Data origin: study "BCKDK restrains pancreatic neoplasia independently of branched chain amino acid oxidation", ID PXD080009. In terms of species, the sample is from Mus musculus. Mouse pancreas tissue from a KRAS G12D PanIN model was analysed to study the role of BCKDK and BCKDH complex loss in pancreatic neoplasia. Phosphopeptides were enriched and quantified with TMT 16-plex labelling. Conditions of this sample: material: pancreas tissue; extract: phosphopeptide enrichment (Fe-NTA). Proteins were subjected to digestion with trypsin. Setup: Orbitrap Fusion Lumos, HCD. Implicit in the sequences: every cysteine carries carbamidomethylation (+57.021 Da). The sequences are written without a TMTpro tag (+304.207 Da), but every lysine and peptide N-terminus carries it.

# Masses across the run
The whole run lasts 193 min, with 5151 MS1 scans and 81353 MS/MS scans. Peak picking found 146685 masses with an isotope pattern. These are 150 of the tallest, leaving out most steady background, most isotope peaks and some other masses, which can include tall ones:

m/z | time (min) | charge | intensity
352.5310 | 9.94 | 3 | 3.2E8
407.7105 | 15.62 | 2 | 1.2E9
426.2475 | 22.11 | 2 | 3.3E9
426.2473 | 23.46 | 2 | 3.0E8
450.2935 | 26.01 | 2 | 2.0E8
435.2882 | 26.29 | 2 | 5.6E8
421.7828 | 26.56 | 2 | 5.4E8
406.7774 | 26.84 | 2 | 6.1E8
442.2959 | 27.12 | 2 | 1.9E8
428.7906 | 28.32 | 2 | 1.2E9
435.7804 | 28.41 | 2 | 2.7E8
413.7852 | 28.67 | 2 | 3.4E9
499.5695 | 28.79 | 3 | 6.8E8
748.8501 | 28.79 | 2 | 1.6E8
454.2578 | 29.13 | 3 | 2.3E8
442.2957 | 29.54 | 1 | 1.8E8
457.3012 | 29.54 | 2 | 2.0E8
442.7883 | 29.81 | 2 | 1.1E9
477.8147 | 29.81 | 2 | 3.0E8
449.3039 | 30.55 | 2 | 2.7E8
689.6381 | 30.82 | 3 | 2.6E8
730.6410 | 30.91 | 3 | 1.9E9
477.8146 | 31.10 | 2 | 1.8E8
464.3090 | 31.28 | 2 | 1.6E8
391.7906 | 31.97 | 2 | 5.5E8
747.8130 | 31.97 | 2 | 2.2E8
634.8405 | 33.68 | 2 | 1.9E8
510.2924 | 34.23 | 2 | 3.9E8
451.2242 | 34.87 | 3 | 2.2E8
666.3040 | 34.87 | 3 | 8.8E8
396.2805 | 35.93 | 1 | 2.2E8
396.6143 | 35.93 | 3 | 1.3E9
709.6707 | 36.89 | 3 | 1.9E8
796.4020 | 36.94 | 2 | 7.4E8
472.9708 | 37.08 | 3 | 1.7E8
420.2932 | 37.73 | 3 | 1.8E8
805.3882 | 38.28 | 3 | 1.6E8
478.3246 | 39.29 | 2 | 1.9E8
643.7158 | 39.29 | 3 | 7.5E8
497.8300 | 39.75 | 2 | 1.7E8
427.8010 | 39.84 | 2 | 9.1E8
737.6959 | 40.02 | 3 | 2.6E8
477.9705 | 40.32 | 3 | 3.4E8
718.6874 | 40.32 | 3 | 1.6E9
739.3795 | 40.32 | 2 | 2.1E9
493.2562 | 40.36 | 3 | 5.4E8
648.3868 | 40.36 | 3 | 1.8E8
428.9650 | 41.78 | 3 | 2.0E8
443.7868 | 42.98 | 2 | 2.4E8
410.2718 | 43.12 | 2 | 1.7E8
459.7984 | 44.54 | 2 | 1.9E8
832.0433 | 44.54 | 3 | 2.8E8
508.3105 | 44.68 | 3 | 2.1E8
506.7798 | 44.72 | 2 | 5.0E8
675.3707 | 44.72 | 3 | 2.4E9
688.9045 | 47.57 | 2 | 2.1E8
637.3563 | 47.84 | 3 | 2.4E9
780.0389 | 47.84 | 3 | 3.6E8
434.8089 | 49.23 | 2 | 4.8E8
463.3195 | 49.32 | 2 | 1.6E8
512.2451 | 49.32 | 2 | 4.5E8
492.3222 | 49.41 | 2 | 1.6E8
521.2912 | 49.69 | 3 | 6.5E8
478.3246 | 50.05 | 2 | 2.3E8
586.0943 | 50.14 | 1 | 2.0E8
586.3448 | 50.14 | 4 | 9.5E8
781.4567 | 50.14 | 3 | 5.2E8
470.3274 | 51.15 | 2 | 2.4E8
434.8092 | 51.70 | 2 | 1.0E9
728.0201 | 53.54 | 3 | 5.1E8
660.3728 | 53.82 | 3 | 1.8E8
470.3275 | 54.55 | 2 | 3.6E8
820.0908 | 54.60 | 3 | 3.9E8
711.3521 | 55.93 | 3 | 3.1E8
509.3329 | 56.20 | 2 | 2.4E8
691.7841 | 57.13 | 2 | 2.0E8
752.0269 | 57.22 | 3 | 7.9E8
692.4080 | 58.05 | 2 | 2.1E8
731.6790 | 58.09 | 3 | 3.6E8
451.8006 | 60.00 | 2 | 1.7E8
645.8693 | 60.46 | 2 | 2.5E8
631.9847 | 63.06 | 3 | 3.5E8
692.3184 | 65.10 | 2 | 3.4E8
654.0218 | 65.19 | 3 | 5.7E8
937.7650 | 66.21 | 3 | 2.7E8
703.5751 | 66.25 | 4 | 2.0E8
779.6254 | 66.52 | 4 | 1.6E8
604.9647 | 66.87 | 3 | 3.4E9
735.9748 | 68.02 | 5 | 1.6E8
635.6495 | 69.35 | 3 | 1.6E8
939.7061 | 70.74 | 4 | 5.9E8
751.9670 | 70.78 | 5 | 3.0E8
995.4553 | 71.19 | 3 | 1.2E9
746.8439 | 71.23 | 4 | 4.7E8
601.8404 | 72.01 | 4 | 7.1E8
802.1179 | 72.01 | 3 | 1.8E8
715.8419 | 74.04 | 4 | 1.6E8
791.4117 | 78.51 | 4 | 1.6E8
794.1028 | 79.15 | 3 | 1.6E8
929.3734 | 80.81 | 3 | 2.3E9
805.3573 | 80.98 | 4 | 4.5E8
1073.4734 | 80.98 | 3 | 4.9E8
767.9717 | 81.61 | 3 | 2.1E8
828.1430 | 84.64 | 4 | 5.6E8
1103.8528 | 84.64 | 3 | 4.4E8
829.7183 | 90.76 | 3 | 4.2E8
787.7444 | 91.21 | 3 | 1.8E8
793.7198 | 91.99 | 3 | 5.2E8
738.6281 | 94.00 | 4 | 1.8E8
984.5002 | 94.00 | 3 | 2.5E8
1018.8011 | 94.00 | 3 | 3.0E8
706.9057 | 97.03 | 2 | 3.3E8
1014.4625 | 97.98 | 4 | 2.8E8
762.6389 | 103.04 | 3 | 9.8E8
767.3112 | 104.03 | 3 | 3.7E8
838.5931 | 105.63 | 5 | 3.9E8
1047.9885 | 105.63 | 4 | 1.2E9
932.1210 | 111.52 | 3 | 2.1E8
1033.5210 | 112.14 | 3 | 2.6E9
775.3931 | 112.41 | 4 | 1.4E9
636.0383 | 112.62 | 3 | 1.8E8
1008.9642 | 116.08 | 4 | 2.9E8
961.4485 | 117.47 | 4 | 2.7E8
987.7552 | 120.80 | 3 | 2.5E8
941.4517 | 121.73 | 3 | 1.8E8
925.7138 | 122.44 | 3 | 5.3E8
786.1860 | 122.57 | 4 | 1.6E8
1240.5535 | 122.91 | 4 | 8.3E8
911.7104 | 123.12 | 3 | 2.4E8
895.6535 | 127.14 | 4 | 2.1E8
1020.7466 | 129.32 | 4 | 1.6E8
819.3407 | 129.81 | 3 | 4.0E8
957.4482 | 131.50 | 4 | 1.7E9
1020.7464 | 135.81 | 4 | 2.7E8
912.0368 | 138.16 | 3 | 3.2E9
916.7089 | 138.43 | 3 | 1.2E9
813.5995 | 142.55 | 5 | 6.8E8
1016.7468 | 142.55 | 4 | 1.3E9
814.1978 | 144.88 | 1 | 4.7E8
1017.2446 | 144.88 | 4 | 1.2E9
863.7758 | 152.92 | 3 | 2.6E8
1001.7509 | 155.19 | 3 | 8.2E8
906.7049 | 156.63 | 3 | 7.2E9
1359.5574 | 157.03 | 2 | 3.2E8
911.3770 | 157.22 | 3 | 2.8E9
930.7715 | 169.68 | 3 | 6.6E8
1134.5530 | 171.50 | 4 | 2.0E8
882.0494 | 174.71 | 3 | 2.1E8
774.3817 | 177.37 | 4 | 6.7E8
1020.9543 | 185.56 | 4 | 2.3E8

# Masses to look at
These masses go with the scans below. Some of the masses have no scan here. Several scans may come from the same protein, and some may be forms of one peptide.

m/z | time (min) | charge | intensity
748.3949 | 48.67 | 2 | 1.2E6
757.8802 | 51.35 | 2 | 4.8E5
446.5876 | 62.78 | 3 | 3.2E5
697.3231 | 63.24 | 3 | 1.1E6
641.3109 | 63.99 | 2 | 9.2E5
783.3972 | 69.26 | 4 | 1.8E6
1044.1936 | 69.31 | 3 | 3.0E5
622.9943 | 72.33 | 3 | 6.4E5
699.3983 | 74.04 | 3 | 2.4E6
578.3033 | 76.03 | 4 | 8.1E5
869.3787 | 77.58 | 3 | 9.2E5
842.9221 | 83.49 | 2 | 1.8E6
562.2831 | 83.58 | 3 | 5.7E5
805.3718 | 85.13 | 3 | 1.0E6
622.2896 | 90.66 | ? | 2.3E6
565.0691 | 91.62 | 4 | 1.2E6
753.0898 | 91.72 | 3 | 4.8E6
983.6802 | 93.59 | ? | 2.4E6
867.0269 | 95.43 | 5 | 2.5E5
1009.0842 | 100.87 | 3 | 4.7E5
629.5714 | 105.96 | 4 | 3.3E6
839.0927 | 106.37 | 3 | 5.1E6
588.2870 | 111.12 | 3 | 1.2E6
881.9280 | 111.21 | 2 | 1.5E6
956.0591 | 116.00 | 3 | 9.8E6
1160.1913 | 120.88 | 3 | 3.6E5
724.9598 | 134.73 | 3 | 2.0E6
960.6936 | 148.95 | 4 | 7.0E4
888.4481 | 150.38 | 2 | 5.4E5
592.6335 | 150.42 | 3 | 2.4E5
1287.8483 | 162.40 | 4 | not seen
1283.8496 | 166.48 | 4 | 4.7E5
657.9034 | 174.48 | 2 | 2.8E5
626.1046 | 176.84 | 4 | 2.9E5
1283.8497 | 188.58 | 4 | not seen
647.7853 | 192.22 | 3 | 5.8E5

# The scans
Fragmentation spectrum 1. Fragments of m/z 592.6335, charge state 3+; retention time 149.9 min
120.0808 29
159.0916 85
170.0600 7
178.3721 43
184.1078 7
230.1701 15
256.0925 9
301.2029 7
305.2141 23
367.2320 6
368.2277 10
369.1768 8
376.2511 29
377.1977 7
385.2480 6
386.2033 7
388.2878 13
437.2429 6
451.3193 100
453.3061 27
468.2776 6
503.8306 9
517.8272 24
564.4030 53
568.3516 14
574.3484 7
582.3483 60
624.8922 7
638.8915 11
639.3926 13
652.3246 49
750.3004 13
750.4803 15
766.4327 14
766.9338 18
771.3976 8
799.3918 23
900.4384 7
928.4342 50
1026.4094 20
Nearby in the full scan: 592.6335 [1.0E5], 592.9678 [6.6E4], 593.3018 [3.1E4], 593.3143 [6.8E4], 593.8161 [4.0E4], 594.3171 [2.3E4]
Annotation: 451.3193 y1, 564.4030 y2, 750.4803 y3, 468.2776 b1, 750.3004 b3, 1026.4094 b5, 367.2320 y3-NH3 2+, 652.3246 b3-H3PO4, 799.3918 b4-H3PO4, 928.4342 b5-H3PO4, 120.0808 immonium F, 159.0916 immonium W, 305.2141 tag ion
Possible peptides: {"YS[Phospho]DFEWLK": "99%"}
Protein: Sorting nexin-12 (Snx12, O70493)

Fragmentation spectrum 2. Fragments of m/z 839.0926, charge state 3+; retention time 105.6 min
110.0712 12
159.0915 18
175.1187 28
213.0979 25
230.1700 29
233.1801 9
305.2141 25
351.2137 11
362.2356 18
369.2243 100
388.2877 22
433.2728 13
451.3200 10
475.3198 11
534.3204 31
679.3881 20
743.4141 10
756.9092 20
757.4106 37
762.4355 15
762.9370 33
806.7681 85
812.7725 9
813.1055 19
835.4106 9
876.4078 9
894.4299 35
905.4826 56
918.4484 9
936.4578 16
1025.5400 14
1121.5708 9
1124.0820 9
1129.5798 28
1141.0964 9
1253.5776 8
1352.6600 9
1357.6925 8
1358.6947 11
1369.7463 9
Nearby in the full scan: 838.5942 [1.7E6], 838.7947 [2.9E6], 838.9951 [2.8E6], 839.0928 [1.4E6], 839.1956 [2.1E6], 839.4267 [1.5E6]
Annotation: 175.1187 y1, 369.2243 y3, 362.2356 b1, 475.3198 b2, 894.4299 b6, 756.9092 b8 2+, 905.4826 b11 2+, 351.2137 y3-H2O, 679.3881 y7-H3PO4, 762.4355 y11-H3PO4 2+, 159.0915 immonium W, 305.2141 tag ion
Possible peptides: {"GLGCSDWKPEAGLS[Phospho]PPR": "99%"}
Protein: Transcription elongation factor A protein 3 (Tcea3, P23881)

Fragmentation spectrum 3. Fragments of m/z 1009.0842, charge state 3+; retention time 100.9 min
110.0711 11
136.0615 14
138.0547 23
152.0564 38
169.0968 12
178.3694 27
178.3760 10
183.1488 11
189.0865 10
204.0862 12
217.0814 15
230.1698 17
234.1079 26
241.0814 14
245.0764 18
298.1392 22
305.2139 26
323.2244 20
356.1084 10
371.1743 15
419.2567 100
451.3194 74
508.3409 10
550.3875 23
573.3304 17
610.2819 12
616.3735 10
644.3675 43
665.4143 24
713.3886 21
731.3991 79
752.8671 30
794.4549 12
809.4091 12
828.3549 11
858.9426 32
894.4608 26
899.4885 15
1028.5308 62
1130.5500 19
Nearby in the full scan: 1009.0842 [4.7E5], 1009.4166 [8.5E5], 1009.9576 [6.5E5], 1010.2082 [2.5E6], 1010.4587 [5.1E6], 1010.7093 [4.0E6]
Annotation: 234.1079 y2, 419.2567 b1, 573.3304 b3, 644.3675 b4, 731.3991 b5, 899.4885 b7, 1028.5308 b8, 217.0814 y2-NH3, 713.3886 b5-H2O, 616.3735 a4, 298.1392 int. PAE, 371.1743 int. PLC, 305.2139 tag ion
Possible peptides: {"NPGASPAEPLCVENDS[Phospho]SSLEDAS[Phospho]TN": "20%", "NPGASPAEPLCVENDSSS[Phospho]LEDAS[Phospho]TN": "20%", "NPGASPAEPLCVENDSS[Phospho]SLEDAS[Phospho]TN": "15%", "NPGASPAEPLCVENDS[Phospho]SS[Phospho]LEDASTN": "10%"}
Protein: Kinesin light chain (Klc1, Q7M6Z9), if the peptide is right

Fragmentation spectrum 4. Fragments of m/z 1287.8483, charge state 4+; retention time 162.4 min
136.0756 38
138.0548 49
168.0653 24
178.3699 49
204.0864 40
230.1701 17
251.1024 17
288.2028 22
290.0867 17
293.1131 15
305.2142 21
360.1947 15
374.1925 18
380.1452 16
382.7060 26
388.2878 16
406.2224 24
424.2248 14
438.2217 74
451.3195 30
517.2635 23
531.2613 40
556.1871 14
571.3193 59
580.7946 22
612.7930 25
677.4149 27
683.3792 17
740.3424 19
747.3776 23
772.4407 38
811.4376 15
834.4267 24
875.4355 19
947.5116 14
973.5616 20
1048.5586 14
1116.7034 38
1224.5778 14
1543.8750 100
Annotation: 288.2028 y2, 571.3193 y5, 1116.7034 y7, 1543.8750 y11, 772.4407 y11 2+, 747.3776 b4, 374.1925 b4 2+, 875.4355 b5, 438.2217 b5 2+, 531.2613 b6 2+, 1224.5778 b7, 612.7930 b7 2+, 683.3792 b4-CH4SO, 811.4376 b5-CH4SO, 740.3424 b9-H2O 2+, 251.1024 int. SY, 293.1131 int. YE, 380.1452 int. SYE, 973.5616 int. PTNDLK, 136.0756 immonium Y, 305.2142 tag ion
Possible peptides: {"TM[Oxidation]GHQWYWSYEYTDYEDLCFDSYMIPTNDLKPGELR": "60%"}
Protein: Cytochrome c oxidase subunit 2 (Mtco2, P00405), if the peptide is right

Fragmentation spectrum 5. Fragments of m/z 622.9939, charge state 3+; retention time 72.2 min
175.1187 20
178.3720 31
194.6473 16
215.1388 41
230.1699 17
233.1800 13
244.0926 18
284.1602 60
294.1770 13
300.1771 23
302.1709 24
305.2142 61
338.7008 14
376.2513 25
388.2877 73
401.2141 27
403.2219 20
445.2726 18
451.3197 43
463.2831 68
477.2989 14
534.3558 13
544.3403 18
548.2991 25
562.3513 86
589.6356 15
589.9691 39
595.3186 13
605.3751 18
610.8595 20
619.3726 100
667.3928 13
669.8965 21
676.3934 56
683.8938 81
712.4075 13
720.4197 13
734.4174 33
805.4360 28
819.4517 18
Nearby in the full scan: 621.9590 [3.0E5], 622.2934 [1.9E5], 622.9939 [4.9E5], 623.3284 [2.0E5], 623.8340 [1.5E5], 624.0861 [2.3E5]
Annotation: 376.2513 b1, 463.2831 b2, 562.3513 b3, 676.3934 b4, 805.4360 b5, 619.3726 b6 2+, 683.8938 b7 2+, 734.4174 b8 2+, 215.1388 y2-H3PO4, 302.1709 y3-H3PO4, 403.2219 y4-H3PO4, 445.2726 b2-H2O, 544.3403 b3-H2O, 610.8595 b6-NH3 2+, 819.4517 b10-H3PO4 2+, 534.3558 a3, 244.0926 int. NE, 305.2142 tag ion
Possible peptides: {"ASVNEKETST[Phospho]L": "75%", "ASVNEKETS[Phospho]TL": "20%"}
Protein: Chemerin-like receptor 1 (Cmklr1, P97468)

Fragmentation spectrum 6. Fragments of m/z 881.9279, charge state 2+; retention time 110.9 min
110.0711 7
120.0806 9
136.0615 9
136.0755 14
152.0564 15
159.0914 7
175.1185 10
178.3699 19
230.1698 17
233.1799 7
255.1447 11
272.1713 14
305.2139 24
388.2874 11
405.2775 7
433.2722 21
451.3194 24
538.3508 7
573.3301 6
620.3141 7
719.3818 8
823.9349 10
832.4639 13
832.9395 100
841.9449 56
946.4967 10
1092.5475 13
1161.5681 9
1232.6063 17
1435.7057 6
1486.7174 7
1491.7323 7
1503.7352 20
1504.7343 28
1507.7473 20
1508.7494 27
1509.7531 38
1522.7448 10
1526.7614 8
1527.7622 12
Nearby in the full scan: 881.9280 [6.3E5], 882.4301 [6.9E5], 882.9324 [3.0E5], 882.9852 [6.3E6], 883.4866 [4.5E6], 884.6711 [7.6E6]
Annotation: 175.1185 y1, 272.1713 y2, 620.3141 y5, 719.3818 y6, 832.4639 y7, 1092.5475 y9, 433.2722 b1, 255.1447 y2-NH3, 1161.5681 y10-H3PO4, 1232.6063 y11-H3PO4, 573.3301 b3-H3PO4, 946.4967 b6-H3PO4, 405.2775 a1, 832.9395 precursor-H3PO4 2+, 120.0806 immonium F, 305.2139 tag ion
Possible peptides: {"QAS[Phospho]MELVNSFPR": "99%"}
Protein: Myc target protein 1 (Myct1, Q8R411)

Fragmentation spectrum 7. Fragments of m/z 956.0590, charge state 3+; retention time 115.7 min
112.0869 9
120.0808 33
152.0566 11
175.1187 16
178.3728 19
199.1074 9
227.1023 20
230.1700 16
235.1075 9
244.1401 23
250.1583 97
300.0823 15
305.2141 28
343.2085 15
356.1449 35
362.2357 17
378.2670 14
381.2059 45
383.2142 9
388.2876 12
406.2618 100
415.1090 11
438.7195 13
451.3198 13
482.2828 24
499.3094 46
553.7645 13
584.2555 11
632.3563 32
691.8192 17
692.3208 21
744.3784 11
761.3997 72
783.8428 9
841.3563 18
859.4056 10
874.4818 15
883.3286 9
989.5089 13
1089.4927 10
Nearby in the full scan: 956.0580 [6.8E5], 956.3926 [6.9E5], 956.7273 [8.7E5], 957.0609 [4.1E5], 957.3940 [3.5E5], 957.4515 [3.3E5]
Annotation: 175.1187 y1, 406.2618 b1, 632.3563 b3, 761.3997 b4, 874.4818 b5, 989.5089 b6, 244.1401 y2-H3PO4, 499.3094 y4-H3PO4, 250.1583 y4-H3PO4 2+, 381.2059 y6-H3PO4 2+, 438.7195 y7-H3PO4 2+, 553.7645 y9-H3PO4 2+, 691.8192 y11-H3PO4 2+, 378.2670 a1, 199.1074 int. PE-CO, 227.1023 int. PE, 356.1449 int. PEE, 584.2555 int. PEELD, 112.0869 immonium R-NH3, 120.0808 immonium F, 305.2141 tag ion, 692.3208 y11-H3PO4 2+ 13C
Possible peptides: {"TPEELDDS[Phospho]DFETEDFDVRS[Phospho]R": "99%"}
Protein: Catenin alpha-1 (Ctnna1, P26231)

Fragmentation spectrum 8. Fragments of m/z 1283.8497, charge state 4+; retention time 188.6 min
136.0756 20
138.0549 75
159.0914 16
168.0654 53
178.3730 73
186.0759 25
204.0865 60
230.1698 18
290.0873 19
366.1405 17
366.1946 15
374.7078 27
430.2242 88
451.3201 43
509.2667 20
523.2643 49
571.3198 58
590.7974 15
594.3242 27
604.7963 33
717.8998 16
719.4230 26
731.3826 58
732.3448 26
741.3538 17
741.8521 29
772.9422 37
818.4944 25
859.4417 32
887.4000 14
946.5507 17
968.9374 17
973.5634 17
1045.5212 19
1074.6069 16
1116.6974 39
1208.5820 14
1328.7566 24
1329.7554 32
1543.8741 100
Annotation: 571.3198 y5, 1116.6974 y7, 1543.8741 y11, 594.3242 b3, 731.3826 b4, 366.1946 b4 2+, 859.4417 b5, 430.2242 b5 2+, 1045.5212 b6, 523.2643 b6 2+, 1208.5820 b7, 604.7963 b7 2+, 741.3538 b9 2+, 887.4000 b11 2+, 968.9374 b12 2+, 1328.7566 y9-NH3, 732.3448 b9-H2O 2+, 973.5634 int. PTNDLK, 136.0756 immonium Y, 159.0914 immonium W, 741.8521 b9 2+ 13C, 1329.7554 y9-NH3 13C
Possible peptides: {"TMGHQWYWSYEYTDYEDLCFDSYMIPTNDLKPGELR": "90%"}
Protein: Cytochrome c oxidase subunit 2 (Mtco2, P00405)

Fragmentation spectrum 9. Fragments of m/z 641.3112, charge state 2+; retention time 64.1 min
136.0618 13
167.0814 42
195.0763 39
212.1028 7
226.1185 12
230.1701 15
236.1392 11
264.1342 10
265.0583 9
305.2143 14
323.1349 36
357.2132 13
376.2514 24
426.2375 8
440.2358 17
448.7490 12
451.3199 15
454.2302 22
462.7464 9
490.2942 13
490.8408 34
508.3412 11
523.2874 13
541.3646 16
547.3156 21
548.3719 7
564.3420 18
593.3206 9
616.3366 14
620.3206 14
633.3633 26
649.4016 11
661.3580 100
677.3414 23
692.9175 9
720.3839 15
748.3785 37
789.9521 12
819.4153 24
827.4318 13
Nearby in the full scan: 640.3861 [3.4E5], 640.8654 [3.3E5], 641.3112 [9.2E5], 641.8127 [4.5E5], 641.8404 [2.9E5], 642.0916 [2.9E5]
Annotation: 357.2132 y3, 376.2514 b1, 490.2942 b2, 547.3156 b3, 661.3580 b4, 426.2375 y4-H3PO4, 523.2874 y5-H3PO4, 827.4318 b6-H3PO4, 633.3633 a4, 305.2143 tag ion
Possible peptides: {"ANGNPS[Phospho]PQL": "99%"}
Protein: Phospholipid transfer protein C2CD2L (C2cd2l, Q80X80)

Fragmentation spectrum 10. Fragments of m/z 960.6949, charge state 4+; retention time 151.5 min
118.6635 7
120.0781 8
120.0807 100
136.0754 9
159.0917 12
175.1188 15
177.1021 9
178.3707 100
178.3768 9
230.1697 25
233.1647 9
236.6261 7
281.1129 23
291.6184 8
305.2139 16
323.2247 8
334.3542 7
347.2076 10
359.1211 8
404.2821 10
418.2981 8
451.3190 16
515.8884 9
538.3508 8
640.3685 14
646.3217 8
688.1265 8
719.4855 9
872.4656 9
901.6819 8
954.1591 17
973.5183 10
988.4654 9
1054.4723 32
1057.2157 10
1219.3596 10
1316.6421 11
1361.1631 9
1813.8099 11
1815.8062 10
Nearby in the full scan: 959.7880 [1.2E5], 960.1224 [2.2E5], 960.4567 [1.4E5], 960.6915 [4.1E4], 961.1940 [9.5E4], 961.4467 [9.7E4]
Annotation: none made
Possible peptides: unidentified

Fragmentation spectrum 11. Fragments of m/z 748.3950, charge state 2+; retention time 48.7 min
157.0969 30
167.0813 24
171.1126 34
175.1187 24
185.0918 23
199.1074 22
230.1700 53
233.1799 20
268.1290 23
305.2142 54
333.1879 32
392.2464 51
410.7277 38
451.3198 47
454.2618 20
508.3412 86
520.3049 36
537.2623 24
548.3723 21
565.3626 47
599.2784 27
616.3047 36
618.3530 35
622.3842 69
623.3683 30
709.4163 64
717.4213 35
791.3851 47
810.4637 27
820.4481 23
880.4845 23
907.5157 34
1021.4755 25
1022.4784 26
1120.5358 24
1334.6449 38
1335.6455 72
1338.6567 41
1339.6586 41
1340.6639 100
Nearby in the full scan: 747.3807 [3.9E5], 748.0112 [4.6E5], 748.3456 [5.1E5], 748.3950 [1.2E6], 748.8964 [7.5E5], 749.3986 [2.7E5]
Annotation: 175.1187 y1, 333.1879 y3, 616.3047 y6, 1120.5358 y11, 618.3530 b4, 717.4213 b5, 880.4845 b6, 599.2784 y6-NH3, 305.2142 tag ion
Possible peptides: {"AGGQVYPGEASR": "99%"}
Protein: Peroxiredoxin-4 (Prdx4, O08807)

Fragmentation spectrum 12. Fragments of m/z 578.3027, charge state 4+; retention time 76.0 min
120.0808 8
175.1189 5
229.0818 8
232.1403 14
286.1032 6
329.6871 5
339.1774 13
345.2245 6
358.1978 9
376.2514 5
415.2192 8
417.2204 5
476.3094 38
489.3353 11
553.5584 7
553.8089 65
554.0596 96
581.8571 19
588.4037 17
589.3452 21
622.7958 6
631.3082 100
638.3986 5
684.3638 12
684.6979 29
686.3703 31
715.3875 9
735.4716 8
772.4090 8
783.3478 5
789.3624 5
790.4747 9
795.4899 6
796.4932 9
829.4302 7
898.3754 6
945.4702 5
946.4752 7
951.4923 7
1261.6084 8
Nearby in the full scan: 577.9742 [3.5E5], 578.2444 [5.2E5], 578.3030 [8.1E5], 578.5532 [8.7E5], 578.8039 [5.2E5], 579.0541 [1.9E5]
Annotation: 175.1189 y1, 476.3094 b3 2+, 581.8571 b5 2+, 638.3986 b6 2+, 339.1774 y5-H3PO4 2+, 1261.6084 y10-H3PO4, 631.3082 y10-H3PO4 2+, 553.8089 precursor-H3PO4 4+, 554.0596 precursor-H3PO4 4+ 13C
Possible peptides: {"KVDPNLMENRYS[Phospho]R": "90%"}
Protein: Platelet endothelial cell adhesion molecule (Pecam1, Q08481)

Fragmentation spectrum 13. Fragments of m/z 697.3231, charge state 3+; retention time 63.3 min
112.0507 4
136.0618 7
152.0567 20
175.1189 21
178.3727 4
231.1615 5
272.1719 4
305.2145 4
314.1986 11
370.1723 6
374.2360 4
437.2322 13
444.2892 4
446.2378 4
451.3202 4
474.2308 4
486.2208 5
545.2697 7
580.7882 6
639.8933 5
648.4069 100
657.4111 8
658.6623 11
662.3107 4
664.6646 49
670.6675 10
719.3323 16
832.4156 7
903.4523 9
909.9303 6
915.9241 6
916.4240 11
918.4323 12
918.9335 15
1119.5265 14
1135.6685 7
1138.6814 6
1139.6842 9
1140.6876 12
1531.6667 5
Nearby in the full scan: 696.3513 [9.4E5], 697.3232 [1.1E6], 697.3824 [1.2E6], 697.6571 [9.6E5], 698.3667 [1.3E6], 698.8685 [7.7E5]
Annotation: 175.1189 y1, 474.2308 y4, 662.3107 y6, 719.3323 y7, 832.4156 y8, 903.4523 y9, 1119.5265 y11, 231.1615 b1 2+, 486.2208 b5 2+, 370.1723 y3-NH3, 1531.6667 y15-H3PO4, 314.1986 b3-H3PO4 2+, 437.2322 b5-H3PO4 2+, 545.2697 b7-H3PO4 2+, 580.7882 b8-H3PO4 2+, 664.6646 precursor-H3PO4 3+, 305.2145 tag ion
Possible peptides: {"RPS[Phospho]MDSEALGSTSPDR": "99%"}
Protein: Rho guanine nucleotide exchange factor 17 (Arhgef17, Q80U35)

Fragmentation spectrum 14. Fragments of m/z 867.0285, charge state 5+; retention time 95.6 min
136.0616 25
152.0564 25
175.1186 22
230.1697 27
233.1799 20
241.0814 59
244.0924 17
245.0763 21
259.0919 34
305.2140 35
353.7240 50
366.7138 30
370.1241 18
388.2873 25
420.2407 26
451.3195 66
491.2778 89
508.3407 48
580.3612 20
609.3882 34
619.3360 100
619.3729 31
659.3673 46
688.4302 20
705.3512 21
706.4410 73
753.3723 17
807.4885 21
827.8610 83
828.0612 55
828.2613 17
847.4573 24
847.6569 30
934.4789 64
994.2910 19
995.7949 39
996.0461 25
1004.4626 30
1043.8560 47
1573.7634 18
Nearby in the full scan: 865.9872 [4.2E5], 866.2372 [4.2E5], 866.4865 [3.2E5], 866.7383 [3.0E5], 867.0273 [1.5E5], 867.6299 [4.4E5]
Annotation: 175.1186 y1, 705.3512 y7, 1004.4626 y10, 619.3360 b3, 934.4789 b6, 305.2140 tag ion
Possible peptides: {"NAEISDVAPVEETRELS[Phospho]PEQSTAGKPSDGSSALDR": "25%", "NAEISDVAPVEETRELSPEQS[Phospho]TAGKPSDGSSALDR": "10%", "NAEIS[Phospho]DVAPVEETRELSPEQSTAGKPSDGSSALDR": "10%", "NAEISDVAPVEETRELSPEQST[Phospho]AGKPSDGSSALDR": "5%"}
Protein: Guanine nucleotide-binding protein-like 3 (Gnl3, Q8CI11), if the peptide is right

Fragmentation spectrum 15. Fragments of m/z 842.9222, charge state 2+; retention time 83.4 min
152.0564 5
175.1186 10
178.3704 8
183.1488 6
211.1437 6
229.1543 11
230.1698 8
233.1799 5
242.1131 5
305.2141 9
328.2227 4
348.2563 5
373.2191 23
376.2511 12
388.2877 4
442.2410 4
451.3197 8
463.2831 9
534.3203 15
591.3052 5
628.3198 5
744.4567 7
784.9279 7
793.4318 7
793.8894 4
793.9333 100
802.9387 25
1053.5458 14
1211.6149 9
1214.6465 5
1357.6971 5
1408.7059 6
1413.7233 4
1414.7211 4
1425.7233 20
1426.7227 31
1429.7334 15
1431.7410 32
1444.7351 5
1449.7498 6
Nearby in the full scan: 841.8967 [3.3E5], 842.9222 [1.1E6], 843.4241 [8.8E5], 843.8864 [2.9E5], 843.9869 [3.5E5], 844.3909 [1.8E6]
Annotation: 175.1186 y1, 373.2191 y3, 376.2511 b1, 463.2831 b2, 534.3203 b3, 744.4567 b5, 442.2410 y4-H3PO4, 628.3198 y5-H3PO4, 1053.5458 y9-H3PO4, 1211.6149 y11-H3PO4, 1214.6465 b9-H3PO4, 348.2563 a1, 793.9333 precursor-H3PO4 2+, 183.1488 int. PI-CO, 211.1437 int. PI, 305.2141 tag ion
Possible peptides: {"ASAPISQWS[Phospho]PTR": "99%"}
Protein: Myc target protein 1 (Myct1, Q8R411)

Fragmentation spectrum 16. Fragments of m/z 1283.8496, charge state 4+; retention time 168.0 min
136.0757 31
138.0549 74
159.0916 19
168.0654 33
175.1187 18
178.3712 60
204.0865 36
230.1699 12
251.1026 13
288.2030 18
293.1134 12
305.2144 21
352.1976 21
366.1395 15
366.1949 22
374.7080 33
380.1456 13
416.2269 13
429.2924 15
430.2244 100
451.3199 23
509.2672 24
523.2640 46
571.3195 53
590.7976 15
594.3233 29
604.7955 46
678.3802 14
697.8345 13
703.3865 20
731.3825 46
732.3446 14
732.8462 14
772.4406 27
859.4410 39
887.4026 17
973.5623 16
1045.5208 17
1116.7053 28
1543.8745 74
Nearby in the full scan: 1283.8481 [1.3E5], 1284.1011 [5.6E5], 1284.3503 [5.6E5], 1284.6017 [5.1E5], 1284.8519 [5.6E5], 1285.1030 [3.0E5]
The same precursor as scan 8, but 21 min earlier. Shared peaks include that scan's b5 2+, b6, b6 2+, b7 2+, b11 2+, y5, y7 and y11.
Annotation: 175.1187 y1, 288.2030 y2, 571.3195 y5, 1116.7053 y7, 1543.8745 y11, 772.4406 y11 2+, 594.3233 b3, 731.3825 b4, 366.1949 b4 2+, 859.4410 b5, 430.2244 b5 2+, 1045.5208 b6, 523.2640 b6 2+, 604.7955 b7 2+, 697.8345 b8 2+, 887.4026 b11 2+, 732.3446 b9-H2O 2+, 703.3865 a4, 251.1026 int. SY, 293.1134 int. YE, 380.1456 int. SYE, 973.5623 int. PTNDLK, 136.0757 immonium Y, 159.0916 immonium W, 305.2144 tag ion, 732.8462 b9-H2O 2+ 13C
Possible peptides: {"TMGHQWYWSYEYTDYEDLCFDSYMIPTNDLKPGELR": "90%"}
Protein: Cytochrome c oxidase subunit 2 (Mtco2, P00405)

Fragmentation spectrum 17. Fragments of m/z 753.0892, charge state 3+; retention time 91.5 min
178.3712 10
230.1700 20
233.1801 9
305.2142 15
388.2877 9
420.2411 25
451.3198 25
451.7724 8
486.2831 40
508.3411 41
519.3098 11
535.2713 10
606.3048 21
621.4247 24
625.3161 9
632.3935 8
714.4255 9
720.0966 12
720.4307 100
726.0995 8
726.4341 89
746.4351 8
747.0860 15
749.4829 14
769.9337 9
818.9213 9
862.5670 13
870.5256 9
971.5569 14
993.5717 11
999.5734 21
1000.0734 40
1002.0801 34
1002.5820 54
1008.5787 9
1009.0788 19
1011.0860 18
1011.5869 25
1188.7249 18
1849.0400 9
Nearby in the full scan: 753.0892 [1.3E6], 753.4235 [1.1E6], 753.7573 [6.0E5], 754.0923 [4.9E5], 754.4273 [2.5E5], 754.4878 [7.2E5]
Annotation: 451.3198 y1, 508.3411 y2, 621.4247 y3, 749.4829 y4, 862.5670 y5, 1188.7249 y8, 420.2411 b1, 519.3098 b2, 632.3935 b3, 746.4351 b4, 451.7724 b5 2+, 535.2713 b6 2+, 818.9213 b11 2+, 870.5256 y13-H3PO4 2+, 971.5569 b6-H3PO4, 486.2831 b6-H3PO4 2+, 625.3161 b8-H2O 2+, 769.9337 b11-H3PO4 2+, 720.4307 precursor-H3PO4 3+, 747.0860 precursor-H2O 3+, 305.2142 tag ion
Possible peptides: {"DVINRS[Phospho]PTQLQLGK": "99%"}
Protein: Rho GTPase-activating protein 32 (Arhgap32, Q811P8)

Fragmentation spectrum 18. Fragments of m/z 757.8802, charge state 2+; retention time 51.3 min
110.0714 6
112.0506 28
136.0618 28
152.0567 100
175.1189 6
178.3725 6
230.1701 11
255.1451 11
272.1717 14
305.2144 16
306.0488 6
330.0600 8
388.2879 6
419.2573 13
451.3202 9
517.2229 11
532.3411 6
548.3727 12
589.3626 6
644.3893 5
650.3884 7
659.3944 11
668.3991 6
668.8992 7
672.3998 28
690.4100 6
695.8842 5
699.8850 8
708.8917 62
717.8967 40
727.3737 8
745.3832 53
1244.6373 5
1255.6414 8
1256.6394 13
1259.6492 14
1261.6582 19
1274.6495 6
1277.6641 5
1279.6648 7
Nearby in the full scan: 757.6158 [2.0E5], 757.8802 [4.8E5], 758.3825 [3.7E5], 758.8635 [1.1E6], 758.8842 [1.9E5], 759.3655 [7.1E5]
Annotation: 175.1189 y1, 272.1717 y2, 745.3832 y7, 419.2573 b1, 532.3411 b2, 589.3626 b3, 255.1451 y2-NH3, 727.3737 y7-H2O, 672.3998 b4-H3PO4, 708.8917 precursor-H3PO4 2+, 305.2144 tag ion
Possible peptides: {"NLGT[Phospho]PTSSTPR": "85%", "NLGTPTSST[Phospho]PR": "5%"}
Protein: Phospholipid transfer protein C2CD2L (C2cd2l, Q80X80)

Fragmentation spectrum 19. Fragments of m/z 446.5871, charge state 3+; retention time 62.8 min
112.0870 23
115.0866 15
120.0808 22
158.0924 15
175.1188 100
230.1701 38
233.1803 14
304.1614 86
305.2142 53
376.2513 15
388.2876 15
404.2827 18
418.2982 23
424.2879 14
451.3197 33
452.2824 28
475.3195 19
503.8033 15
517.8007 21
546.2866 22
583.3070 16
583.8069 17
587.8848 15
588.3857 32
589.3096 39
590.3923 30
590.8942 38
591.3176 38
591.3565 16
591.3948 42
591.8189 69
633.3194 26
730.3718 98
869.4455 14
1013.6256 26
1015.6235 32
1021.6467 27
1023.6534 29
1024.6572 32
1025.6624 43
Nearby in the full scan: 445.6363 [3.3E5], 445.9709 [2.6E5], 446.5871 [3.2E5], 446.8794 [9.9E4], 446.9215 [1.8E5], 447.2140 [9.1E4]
Annotation: 175.1188 y1, 304.1614 y2, 546.2866 y4, 633.3194 y5, 730.3718 y6, 452.2824 b1, 517.8007 b6 2+, 158.0924 y1-NH3, 869.4455 y7-NH3, 591.3565 b2-NH3, 424.2879 a1, 112.0870 immonium R-NH3, 120.0808 immonium F, 305.2142 tag ion
Possible peptides: {"FRPSLEER": "99%"}
Protein: Catenin alpha-1 (Ctnna1, P26231) (or a close relative)

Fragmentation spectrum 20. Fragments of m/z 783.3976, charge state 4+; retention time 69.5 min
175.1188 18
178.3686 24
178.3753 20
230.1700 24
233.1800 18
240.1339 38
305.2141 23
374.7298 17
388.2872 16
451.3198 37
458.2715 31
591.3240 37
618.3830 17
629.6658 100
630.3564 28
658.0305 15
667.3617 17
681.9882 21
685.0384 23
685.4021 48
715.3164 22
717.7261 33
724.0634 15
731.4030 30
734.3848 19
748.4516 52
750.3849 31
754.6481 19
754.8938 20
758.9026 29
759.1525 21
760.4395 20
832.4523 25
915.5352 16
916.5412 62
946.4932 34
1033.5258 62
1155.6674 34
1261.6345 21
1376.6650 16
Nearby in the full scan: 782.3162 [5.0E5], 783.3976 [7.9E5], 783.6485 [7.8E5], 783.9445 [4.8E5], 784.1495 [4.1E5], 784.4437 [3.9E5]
Annotation: 175.1188 y1, 458.2715 y4, 630.3564 y6, 731.4030 y7, 832.4523 y8, 946.4932 y9, 1033.5258 y10, 1261.6345 y12, 1376.6650 y13, 618.3830 b6 2+, 760.4395 b9-H3PO4 2+, 758.9026 precursor-H3PO4 4+, 305.2141 tag ion, 759.1525 precursor-H3PO4 4+ 13C
Possible peptides: {"QKEAGLS[Phospho]QSHDDLSNTTATPSVR": "55%", "QKEAGLSQS[Phospho]HDDLSNTTATPSVR": "45%"}
Protein: Phospholipid transfer protein C2CD2L (C2cd2l, Q80X80)

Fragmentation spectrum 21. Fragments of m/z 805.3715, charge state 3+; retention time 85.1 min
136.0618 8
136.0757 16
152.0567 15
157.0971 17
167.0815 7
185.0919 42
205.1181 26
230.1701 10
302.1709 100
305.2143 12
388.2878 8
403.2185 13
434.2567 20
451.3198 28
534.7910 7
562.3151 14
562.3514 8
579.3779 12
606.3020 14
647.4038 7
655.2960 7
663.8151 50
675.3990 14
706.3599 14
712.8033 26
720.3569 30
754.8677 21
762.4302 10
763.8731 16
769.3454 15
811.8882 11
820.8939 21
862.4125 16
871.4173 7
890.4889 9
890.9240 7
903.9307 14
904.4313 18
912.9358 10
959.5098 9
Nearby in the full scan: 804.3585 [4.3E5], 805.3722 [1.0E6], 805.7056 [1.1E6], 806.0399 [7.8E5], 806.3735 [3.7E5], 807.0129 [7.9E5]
Annotation: 205.1181 y2, 302.1709 y3, 403.2185 y4, 434.2567 b1, 562.3151 b3, 675.3990 b4, 762.4302 b5, 890.4889 b6, 655.2960 b9 2+, 712.8033 b10 2+, 769.3454 b11 2+, 959.5098 b7-H3PO4, 606.3020 b9-H3PO4 2+, 663.8151 b10-H3PO4 2+, 720.3569 b11-H3PO4 2+, 763.8731 b12-H3PO4 2+, 820.8939 b13-H3PO4 2+, 871.4173 b14-H3PO4 2+, 647.4038 a4, 157.0971 int. PS-CO, 167.0815 int. PS-H2O, 185.0919 int. PS, 305.2143 tag ion
Possible peptides: {"EAGLSQS[Phospho]HDDLSNTTATPSV": "99%"}
Protein: Phospholipid transfer protein C2CD2L (C2cd2l, Q80X80)

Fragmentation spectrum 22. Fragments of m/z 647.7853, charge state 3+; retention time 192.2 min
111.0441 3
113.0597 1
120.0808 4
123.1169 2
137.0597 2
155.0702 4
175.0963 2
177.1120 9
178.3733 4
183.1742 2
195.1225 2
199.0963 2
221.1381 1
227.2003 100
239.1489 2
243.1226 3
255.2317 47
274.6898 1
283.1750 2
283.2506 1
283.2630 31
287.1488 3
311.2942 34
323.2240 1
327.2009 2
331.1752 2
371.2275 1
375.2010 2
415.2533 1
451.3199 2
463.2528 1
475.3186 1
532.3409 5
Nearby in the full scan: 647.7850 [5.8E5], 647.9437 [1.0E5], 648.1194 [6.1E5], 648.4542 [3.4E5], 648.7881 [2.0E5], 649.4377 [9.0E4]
Annotation: none made
Possible peptides: not identified

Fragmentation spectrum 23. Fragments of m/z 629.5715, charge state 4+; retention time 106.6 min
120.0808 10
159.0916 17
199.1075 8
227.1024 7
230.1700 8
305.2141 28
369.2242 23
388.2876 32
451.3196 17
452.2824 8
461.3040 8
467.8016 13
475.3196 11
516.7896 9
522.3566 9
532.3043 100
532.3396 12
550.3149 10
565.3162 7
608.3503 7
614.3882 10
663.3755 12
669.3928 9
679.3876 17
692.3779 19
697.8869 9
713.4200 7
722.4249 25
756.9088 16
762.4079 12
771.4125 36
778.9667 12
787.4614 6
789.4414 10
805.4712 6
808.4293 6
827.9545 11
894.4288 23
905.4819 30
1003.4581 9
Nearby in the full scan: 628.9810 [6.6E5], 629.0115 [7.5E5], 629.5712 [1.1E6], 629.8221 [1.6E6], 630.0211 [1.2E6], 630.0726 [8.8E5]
The same neutral mass as scan 2, at another charge. The peaks in common include that scan's b2, b6, b8 2+, b11 2+ and y3.
Annotation: 369.2242 y3, 1003.4581 y9, 475.3196 b2, 532.3396 b3, 692.3779 b4, 894.4288 b6, 756.9088 b8 2+, 905.4819 b11 2+, 608.3503 y6-H3PO4, 679.3876 y7-H3PO4, 808.4293 y8-H3PO4, 669.3928 y10-H3PO4 2+, 159.0916 immonium W, 305.2141 tag ion
Possible peptides: {"GLGCSDWKPEAGLS[Phospho]PPR": "99%"}
Protein: Transcription elongation factor A protein 3 (Tcea3, P23881)

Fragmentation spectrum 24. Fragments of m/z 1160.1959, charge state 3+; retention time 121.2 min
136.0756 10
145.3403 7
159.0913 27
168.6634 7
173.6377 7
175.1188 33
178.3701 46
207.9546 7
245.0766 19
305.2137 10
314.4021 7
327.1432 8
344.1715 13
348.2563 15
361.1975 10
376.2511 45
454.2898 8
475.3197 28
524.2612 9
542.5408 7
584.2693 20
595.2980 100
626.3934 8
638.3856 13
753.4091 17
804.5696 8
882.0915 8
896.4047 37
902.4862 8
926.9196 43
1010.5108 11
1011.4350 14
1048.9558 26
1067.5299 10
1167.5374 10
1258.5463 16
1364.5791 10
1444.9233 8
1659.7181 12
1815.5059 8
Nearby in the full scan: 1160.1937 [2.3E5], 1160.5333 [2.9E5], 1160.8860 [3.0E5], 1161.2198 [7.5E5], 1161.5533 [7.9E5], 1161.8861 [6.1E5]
Annotation: 175.1188 y1, 361.1975 y2, 524.2612 y3, 595.2980 y4, 896.4047 y6, 1011.4350 y7, 1167.5374 y8, 584.2693 y8 2+, 926.9196 y15 2+, 1048.9558 y17 2+, 376.2511 b1, 475.3197 b2, 638.3856 b3, 753.4091 b4, 1010.5108 b6, 1067.5299 b7, 344.1715 y2-NH3, 348.2563 a1, 245.0766 int. DE, 136.0756 immonium Y, 159.0913 immonium W, 305.2137 tag ion
Possible peptides: {"AVYDEQGTVDEDSAGLNQDRDWDAYWR": "99%"}
Protein: DnaJ homolog subfamily C member 9 (Dnajc9, Q91WN1)

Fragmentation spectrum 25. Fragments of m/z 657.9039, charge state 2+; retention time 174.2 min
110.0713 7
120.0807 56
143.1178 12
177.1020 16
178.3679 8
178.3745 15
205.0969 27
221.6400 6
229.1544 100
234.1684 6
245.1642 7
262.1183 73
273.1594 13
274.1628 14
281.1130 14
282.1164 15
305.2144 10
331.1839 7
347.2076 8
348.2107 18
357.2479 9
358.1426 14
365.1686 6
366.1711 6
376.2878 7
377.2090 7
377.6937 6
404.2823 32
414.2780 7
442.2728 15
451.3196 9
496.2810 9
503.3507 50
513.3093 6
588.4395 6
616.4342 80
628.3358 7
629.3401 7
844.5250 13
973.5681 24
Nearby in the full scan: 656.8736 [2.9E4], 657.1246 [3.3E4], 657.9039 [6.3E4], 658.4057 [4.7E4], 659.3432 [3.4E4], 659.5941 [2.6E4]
Annotation: 229.1544 y2, 404.2823 b1, 503.3507 b2, 616.4342 b3, 844.5250 b5, 973.5681 b6, 376.2878 a1, 588.4395 a3, 358.1426 int. PME, 305.2144 tag ion
Possible peptides: {"VVLPMELPI": "99%"}
Protein: Cytochrome c oxidase subunit 2 (Mtco2, P00405)

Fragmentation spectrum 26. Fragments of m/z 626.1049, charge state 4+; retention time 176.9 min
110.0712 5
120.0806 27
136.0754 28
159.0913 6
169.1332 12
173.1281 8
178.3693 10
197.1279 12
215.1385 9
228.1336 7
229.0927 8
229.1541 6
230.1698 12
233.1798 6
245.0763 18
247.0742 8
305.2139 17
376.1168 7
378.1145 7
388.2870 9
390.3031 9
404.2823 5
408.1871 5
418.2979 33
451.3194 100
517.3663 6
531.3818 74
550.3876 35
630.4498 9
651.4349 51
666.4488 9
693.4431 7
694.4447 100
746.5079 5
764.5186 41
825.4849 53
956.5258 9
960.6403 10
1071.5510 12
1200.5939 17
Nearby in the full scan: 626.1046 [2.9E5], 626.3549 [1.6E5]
Annotation: 451.3194 y1, 550.3876 y2, 651.4349 y3, 764.5186 y4, 960.6403 y6, 418.2979 b1, 531.3818 b2, 694.4447 b3, 825.4849 b4, 956.5258 b5, 1071.5510 b6, 1200.5939 b7, 746.5079 y4-H2O, 390.3031 a1, 666.4488 a3, 169.1332 int. PV-CO, 197.1279 int. PV, 215.1385 int. LT, 228.1336 int. IN, 229.0927 int. NN, 245.0763 int. DE, 247.0742 int. MD, 376.1168 int. MDE, 378.1145 int. MMD, 136.0754 immonium Y, 305.2139 tag ion
Possible peptides: {"ILYMMDEINNPVLTVK": "99%"}
Protein: Cytochrome c oxidase subunit 2 (Mtco2, P00405)

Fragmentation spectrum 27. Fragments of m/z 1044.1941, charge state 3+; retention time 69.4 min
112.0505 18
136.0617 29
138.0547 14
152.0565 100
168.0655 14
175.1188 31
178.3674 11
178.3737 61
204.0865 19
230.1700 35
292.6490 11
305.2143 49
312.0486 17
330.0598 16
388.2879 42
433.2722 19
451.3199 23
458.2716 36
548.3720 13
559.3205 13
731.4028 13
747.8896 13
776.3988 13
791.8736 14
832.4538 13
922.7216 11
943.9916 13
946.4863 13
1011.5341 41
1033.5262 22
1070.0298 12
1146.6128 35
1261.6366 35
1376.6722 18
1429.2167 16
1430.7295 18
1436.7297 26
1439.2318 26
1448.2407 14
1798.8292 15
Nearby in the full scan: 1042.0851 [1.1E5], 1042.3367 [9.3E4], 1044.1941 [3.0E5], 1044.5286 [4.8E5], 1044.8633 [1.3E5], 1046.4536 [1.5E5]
Annotation: 175.1188 y1, 458.2716 y4, 559.3205 y5, 731.4028 y7, 832.4538 y8, 946.4863 y9, 1033.5262 y10, 1146.6128 y11, 1261.6366 y12, 1376.6722 y13, 433.2722 b1, 791.8736 y15-H3PO4 2+, 943.9916 b12-H3PO4 2+, 1011.5341 precursor-H3PO4 3+, 305.2143 tag ion
Possible peptides: {"QKEAGLSQS[Phospho]HDDLSNTTATPSVR": "60%", "QKEAGLS[Phospho]QSHDDLSNTTATPSVR": "35%"}
Protein: Phospholipid transfer protein C2CD2L (C2cd2l, Q80X80)

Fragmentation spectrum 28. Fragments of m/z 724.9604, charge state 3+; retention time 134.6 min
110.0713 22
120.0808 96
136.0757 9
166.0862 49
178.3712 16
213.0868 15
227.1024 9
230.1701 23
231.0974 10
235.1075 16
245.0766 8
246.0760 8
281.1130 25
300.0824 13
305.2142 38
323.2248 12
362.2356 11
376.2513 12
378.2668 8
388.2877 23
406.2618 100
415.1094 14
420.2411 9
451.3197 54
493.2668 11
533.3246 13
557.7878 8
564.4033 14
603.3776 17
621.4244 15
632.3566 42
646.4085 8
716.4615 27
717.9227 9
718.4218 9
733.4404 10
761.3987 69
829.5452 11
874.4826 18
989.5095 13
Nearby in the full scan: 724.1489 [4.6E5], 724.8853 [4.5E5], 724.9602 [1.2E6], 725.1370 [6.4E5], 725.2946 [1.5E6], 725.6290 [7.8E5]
Against scan 7, the neutral mass is about 693.30 Da lighter. Shared peaks include that scan's b1, b3, b4, b5 and b6.
Annotation: 166.0862 y1, 281.1130 y2, 406.2618 b1, 632.3566 b3, 761.3987 b4, 874.4826 b5, 989.5095 b6, 378.2668 a1, 213.0868 int. ET-H2O, 227.1024 int. PE, 231.0974 int. ET, 245.0766 int. ED, 120.0808 immonium F, 305.2142 tag ion
Possible peptides: {"TPEELDDS[Phospho]DFETEDF": "75%", "TPEELDDSDFET[Phospho]EDF": "25%"}
Protein: Catenin alpha-1 (Ctnna1, P26231)

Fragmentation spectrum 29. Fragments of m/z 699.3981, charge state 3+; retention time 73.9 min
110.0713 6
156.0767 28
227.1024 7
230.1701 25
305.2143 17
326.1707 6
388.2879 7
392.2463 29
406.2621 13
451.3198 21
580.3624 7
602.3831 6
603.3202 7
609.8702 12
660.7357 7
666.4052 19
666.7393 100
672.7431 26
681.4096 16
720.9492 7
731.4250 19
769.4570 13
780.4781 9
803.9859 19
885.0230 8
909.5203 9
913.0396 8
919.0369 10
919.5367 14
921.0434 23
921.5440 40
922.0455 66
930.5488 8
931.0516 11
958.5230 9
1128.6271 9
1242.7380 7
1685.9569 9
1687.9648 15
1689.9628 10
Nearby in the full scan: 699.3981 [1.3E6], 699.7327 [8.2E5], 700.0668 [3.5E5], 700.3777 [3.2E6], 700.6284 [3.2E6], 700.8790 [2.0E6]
Annotation: 451.3198 y1, 580.3624 y2, 681.4096 y3, 780.4781 y4, 909.5203 y5, 720.9492 y7 2+, 392.2463 b1, 803.9859 y9-H3PO4 2+, 609.8702 b6-H3PO4 2+, 666.7393 precursor-H3PO4 3+, 305.2143 tag ion
Possible peptides: {"SPS[Phospho]KVEVTEK": "99%"}
Protein: Phospholipid transfer protein C2CD2L (C2cd2l, Q80X80)

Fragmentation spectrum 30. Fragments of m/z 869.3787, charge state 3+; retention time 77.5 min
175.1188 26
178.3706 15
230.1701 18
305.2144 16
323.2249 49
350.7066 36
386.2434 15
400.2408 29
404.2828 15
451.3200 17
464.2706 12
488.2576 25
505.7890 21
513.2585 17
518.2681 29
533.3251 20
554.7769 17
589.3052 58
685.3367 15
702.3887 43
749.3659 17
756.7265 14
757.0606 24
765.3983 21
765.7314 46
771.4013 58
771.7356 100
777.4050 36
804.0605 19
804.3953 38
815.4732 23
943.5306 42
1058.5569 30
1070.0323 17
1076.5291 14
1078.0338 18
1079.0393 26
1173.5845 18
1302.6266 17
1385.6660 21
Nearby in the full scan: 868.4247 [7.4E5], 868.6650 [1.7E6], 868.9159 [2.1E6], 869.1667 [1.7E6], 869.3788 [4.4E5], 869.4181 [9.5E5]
Annotation: 175.1188 y1, 518.2681 y5, 589.3052 y6, 702.3887 y7, 815.4732 y8, 943.5306 y9, 1058.5569 y10, 1173.5845 y11, 1302.6266 y12, 1385.6660 y13-H3PO4, 513.2585 b6-H3PO4 2+, 305.2144 tag ion
Possible peptides: {"S[Phospho]RTS[Phospho]VQT[Phospho]EDDQLIAGQSAR": "45%", "S[Phospho]RT[Phospho]SVQT[Phospho]EDDQLIAGQSAR": "25%", "SRT[Phospho]S[Phospho]VQT[Phospho]EDDQLIAGQSAR": "25%"}
Protein: Catenin alpha-1 (Ctnna1, P26231) (or a close relative)

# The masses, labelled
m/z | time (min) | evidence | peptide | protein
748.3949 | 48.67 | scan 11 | AGGQVYPGEASR | Prdx4
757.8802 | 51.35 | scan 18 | NLGT[Phospho]PTSSTPR (site uncertain) | C2cd2l
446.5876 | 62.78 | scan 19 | FRPSLEER | Ctnna1 (or a close relative)
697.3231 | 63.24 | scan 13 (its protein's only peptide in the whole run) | RPS[Phospho]MDSEALGSTSPDR | Arhgef17 (rests on one peptide)
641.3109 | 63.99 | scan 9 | ANGNPS[Phospho]PQL | C2cd2l
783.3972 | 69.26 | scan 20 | QKEAGLS[Phospho]QSHDDLSNTTATPSVR (site uncertain) | C2cd2l
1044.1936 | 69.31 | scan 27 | QKEAGLSQS[Phospho]HDDLSNTTATPSVR (site uncertain) | C2cd2l
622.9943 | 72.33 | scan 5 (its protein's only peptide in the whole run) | ASVNEKETST[Phospho]L (site uncertain) | Cmklr1 (rests on one peptide)
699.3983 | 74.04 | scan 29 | SPS[Phospho]KVEVTEK | C2cd2l
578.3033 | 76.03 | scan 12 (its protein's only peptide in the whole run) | KVDPNLMENRYS[Phospho]R | Pecam1 (rests on one peptide)
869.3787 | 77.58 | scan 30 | S[Phospho]RTS[Phospho]VQT[Phospho]EDDQLIAGQSAR (site uncertain) | Ctnna1 (or a close relative)
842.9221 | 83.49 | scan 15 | ASAPISQWS[Phospho]PTR | Myct1
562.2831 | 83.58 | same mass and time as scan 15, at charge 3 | ASAPISQWS[Phospho]PTR | Myct1
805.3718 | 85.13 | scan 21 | EAGLSQS[Phospho]HDDLSNTTATPSV | C2cd2l
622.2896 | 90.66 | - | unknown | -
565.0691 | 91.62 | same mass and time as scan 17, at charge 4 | DVINRS[Phospho]PTQLQLGK | Arhgap32
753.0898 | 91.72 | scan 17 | DVINRS[Phospho]PTQLQLGK | Arhgap32
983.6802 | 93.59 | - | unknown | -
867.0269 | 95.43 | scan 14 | NAEISDVAPVEETRELS[Phospho]PEQSTAGKPSDGSSALDR (only a guess) | Gnl3, if the peptide is right
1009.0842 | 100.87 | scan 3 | NPGASPAEPLCVENDS[Phospho]SSLEDAS[Phospho]TN (only a guess) | Klc1, if the peptide is right
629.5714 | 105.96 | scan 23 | GLGCSDWKPEAGLS[Phospho]PPR | Tcea3
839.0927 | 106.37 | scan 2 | GLGCSDWKPEAGLS[Phospho]PPR | Tcea3
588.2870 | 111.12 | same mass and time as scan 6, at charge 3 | QAS[Phospho]MELVNSFPR | Myct1
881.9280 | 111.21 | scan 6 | QAS[Phospho]MELVNSFPR | Myct1
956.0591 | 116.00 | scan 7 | TPEELDDS[Phospho]DFETEDFDVRS[Phospho]R | Ctnna1
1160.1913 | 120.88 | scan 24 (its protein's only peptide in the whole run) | AVYDEQGTVDEDSAGLNQDRDWDAYWR | Dnajc9 (rests on one peptide)
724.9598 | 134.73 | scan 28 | TPEELDDS[Phospho]DFETEDF (site uncertain) | Ctnna1
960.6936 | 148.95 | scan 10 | unknown | -
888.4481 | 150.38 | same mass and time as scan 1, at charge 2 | YS[Phospho]DFEWLK | Snx12
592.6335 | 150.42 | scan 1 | YS[Phospho]DFEWLK | Snx12
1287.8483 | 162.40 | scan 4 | TM[Oxidation]GHQWYWSYEYTDYEDLCFDSYMIPTNDLKPGELR (uncertain) | Mtco2, if the peptide is right
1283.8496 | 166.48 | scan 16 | TMGHQWYWSYEYTDYEDLCFDSYMIPTNDLKPGELR | Mtco2
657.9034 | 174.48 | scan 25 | VVLPMELPI | Mtco2
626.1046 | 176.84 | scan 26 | ILYMMDEINNPVLTVK | Mtco2
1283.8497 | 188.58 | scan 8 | TMGHQWYWSYEYTDYEDLCFDSYMIPTNDLKPGELR | Mtco2
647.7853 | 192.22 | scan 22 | unknown | -

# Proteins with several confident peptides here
- Scans 6 and 15: 2 peptides of Myc target protein 1 (Myct1, Q8R411). These scans cover residues 51-62 and 99-110 of its 188 residues.
- Scans 7, 19, 28 and 30: 4 peptides of Catenin alpha-1 (Ctnna1, P26231). These scans cover residues 301-308 and 634-670 of its 906 residues. 2 of the peptides could also come from a close relative.
- Scans 8, 16, 25 and 26: 3 peptides of Cytochrome c oxidase subunit 2 (Mtco2, P00405). These scans cover residues 83-134 and 142-150 of its 227 residues. Scan 4 may belong here too.
- Scans 9, 18, 20, 21, 27 and 29: 5 peptides of Phospholipid transfer protein C2CD2L (C2cd2l, Q80X80). These scans cover residues 414-424, 468-477, 654-676 and 698-706 of its 706 residues.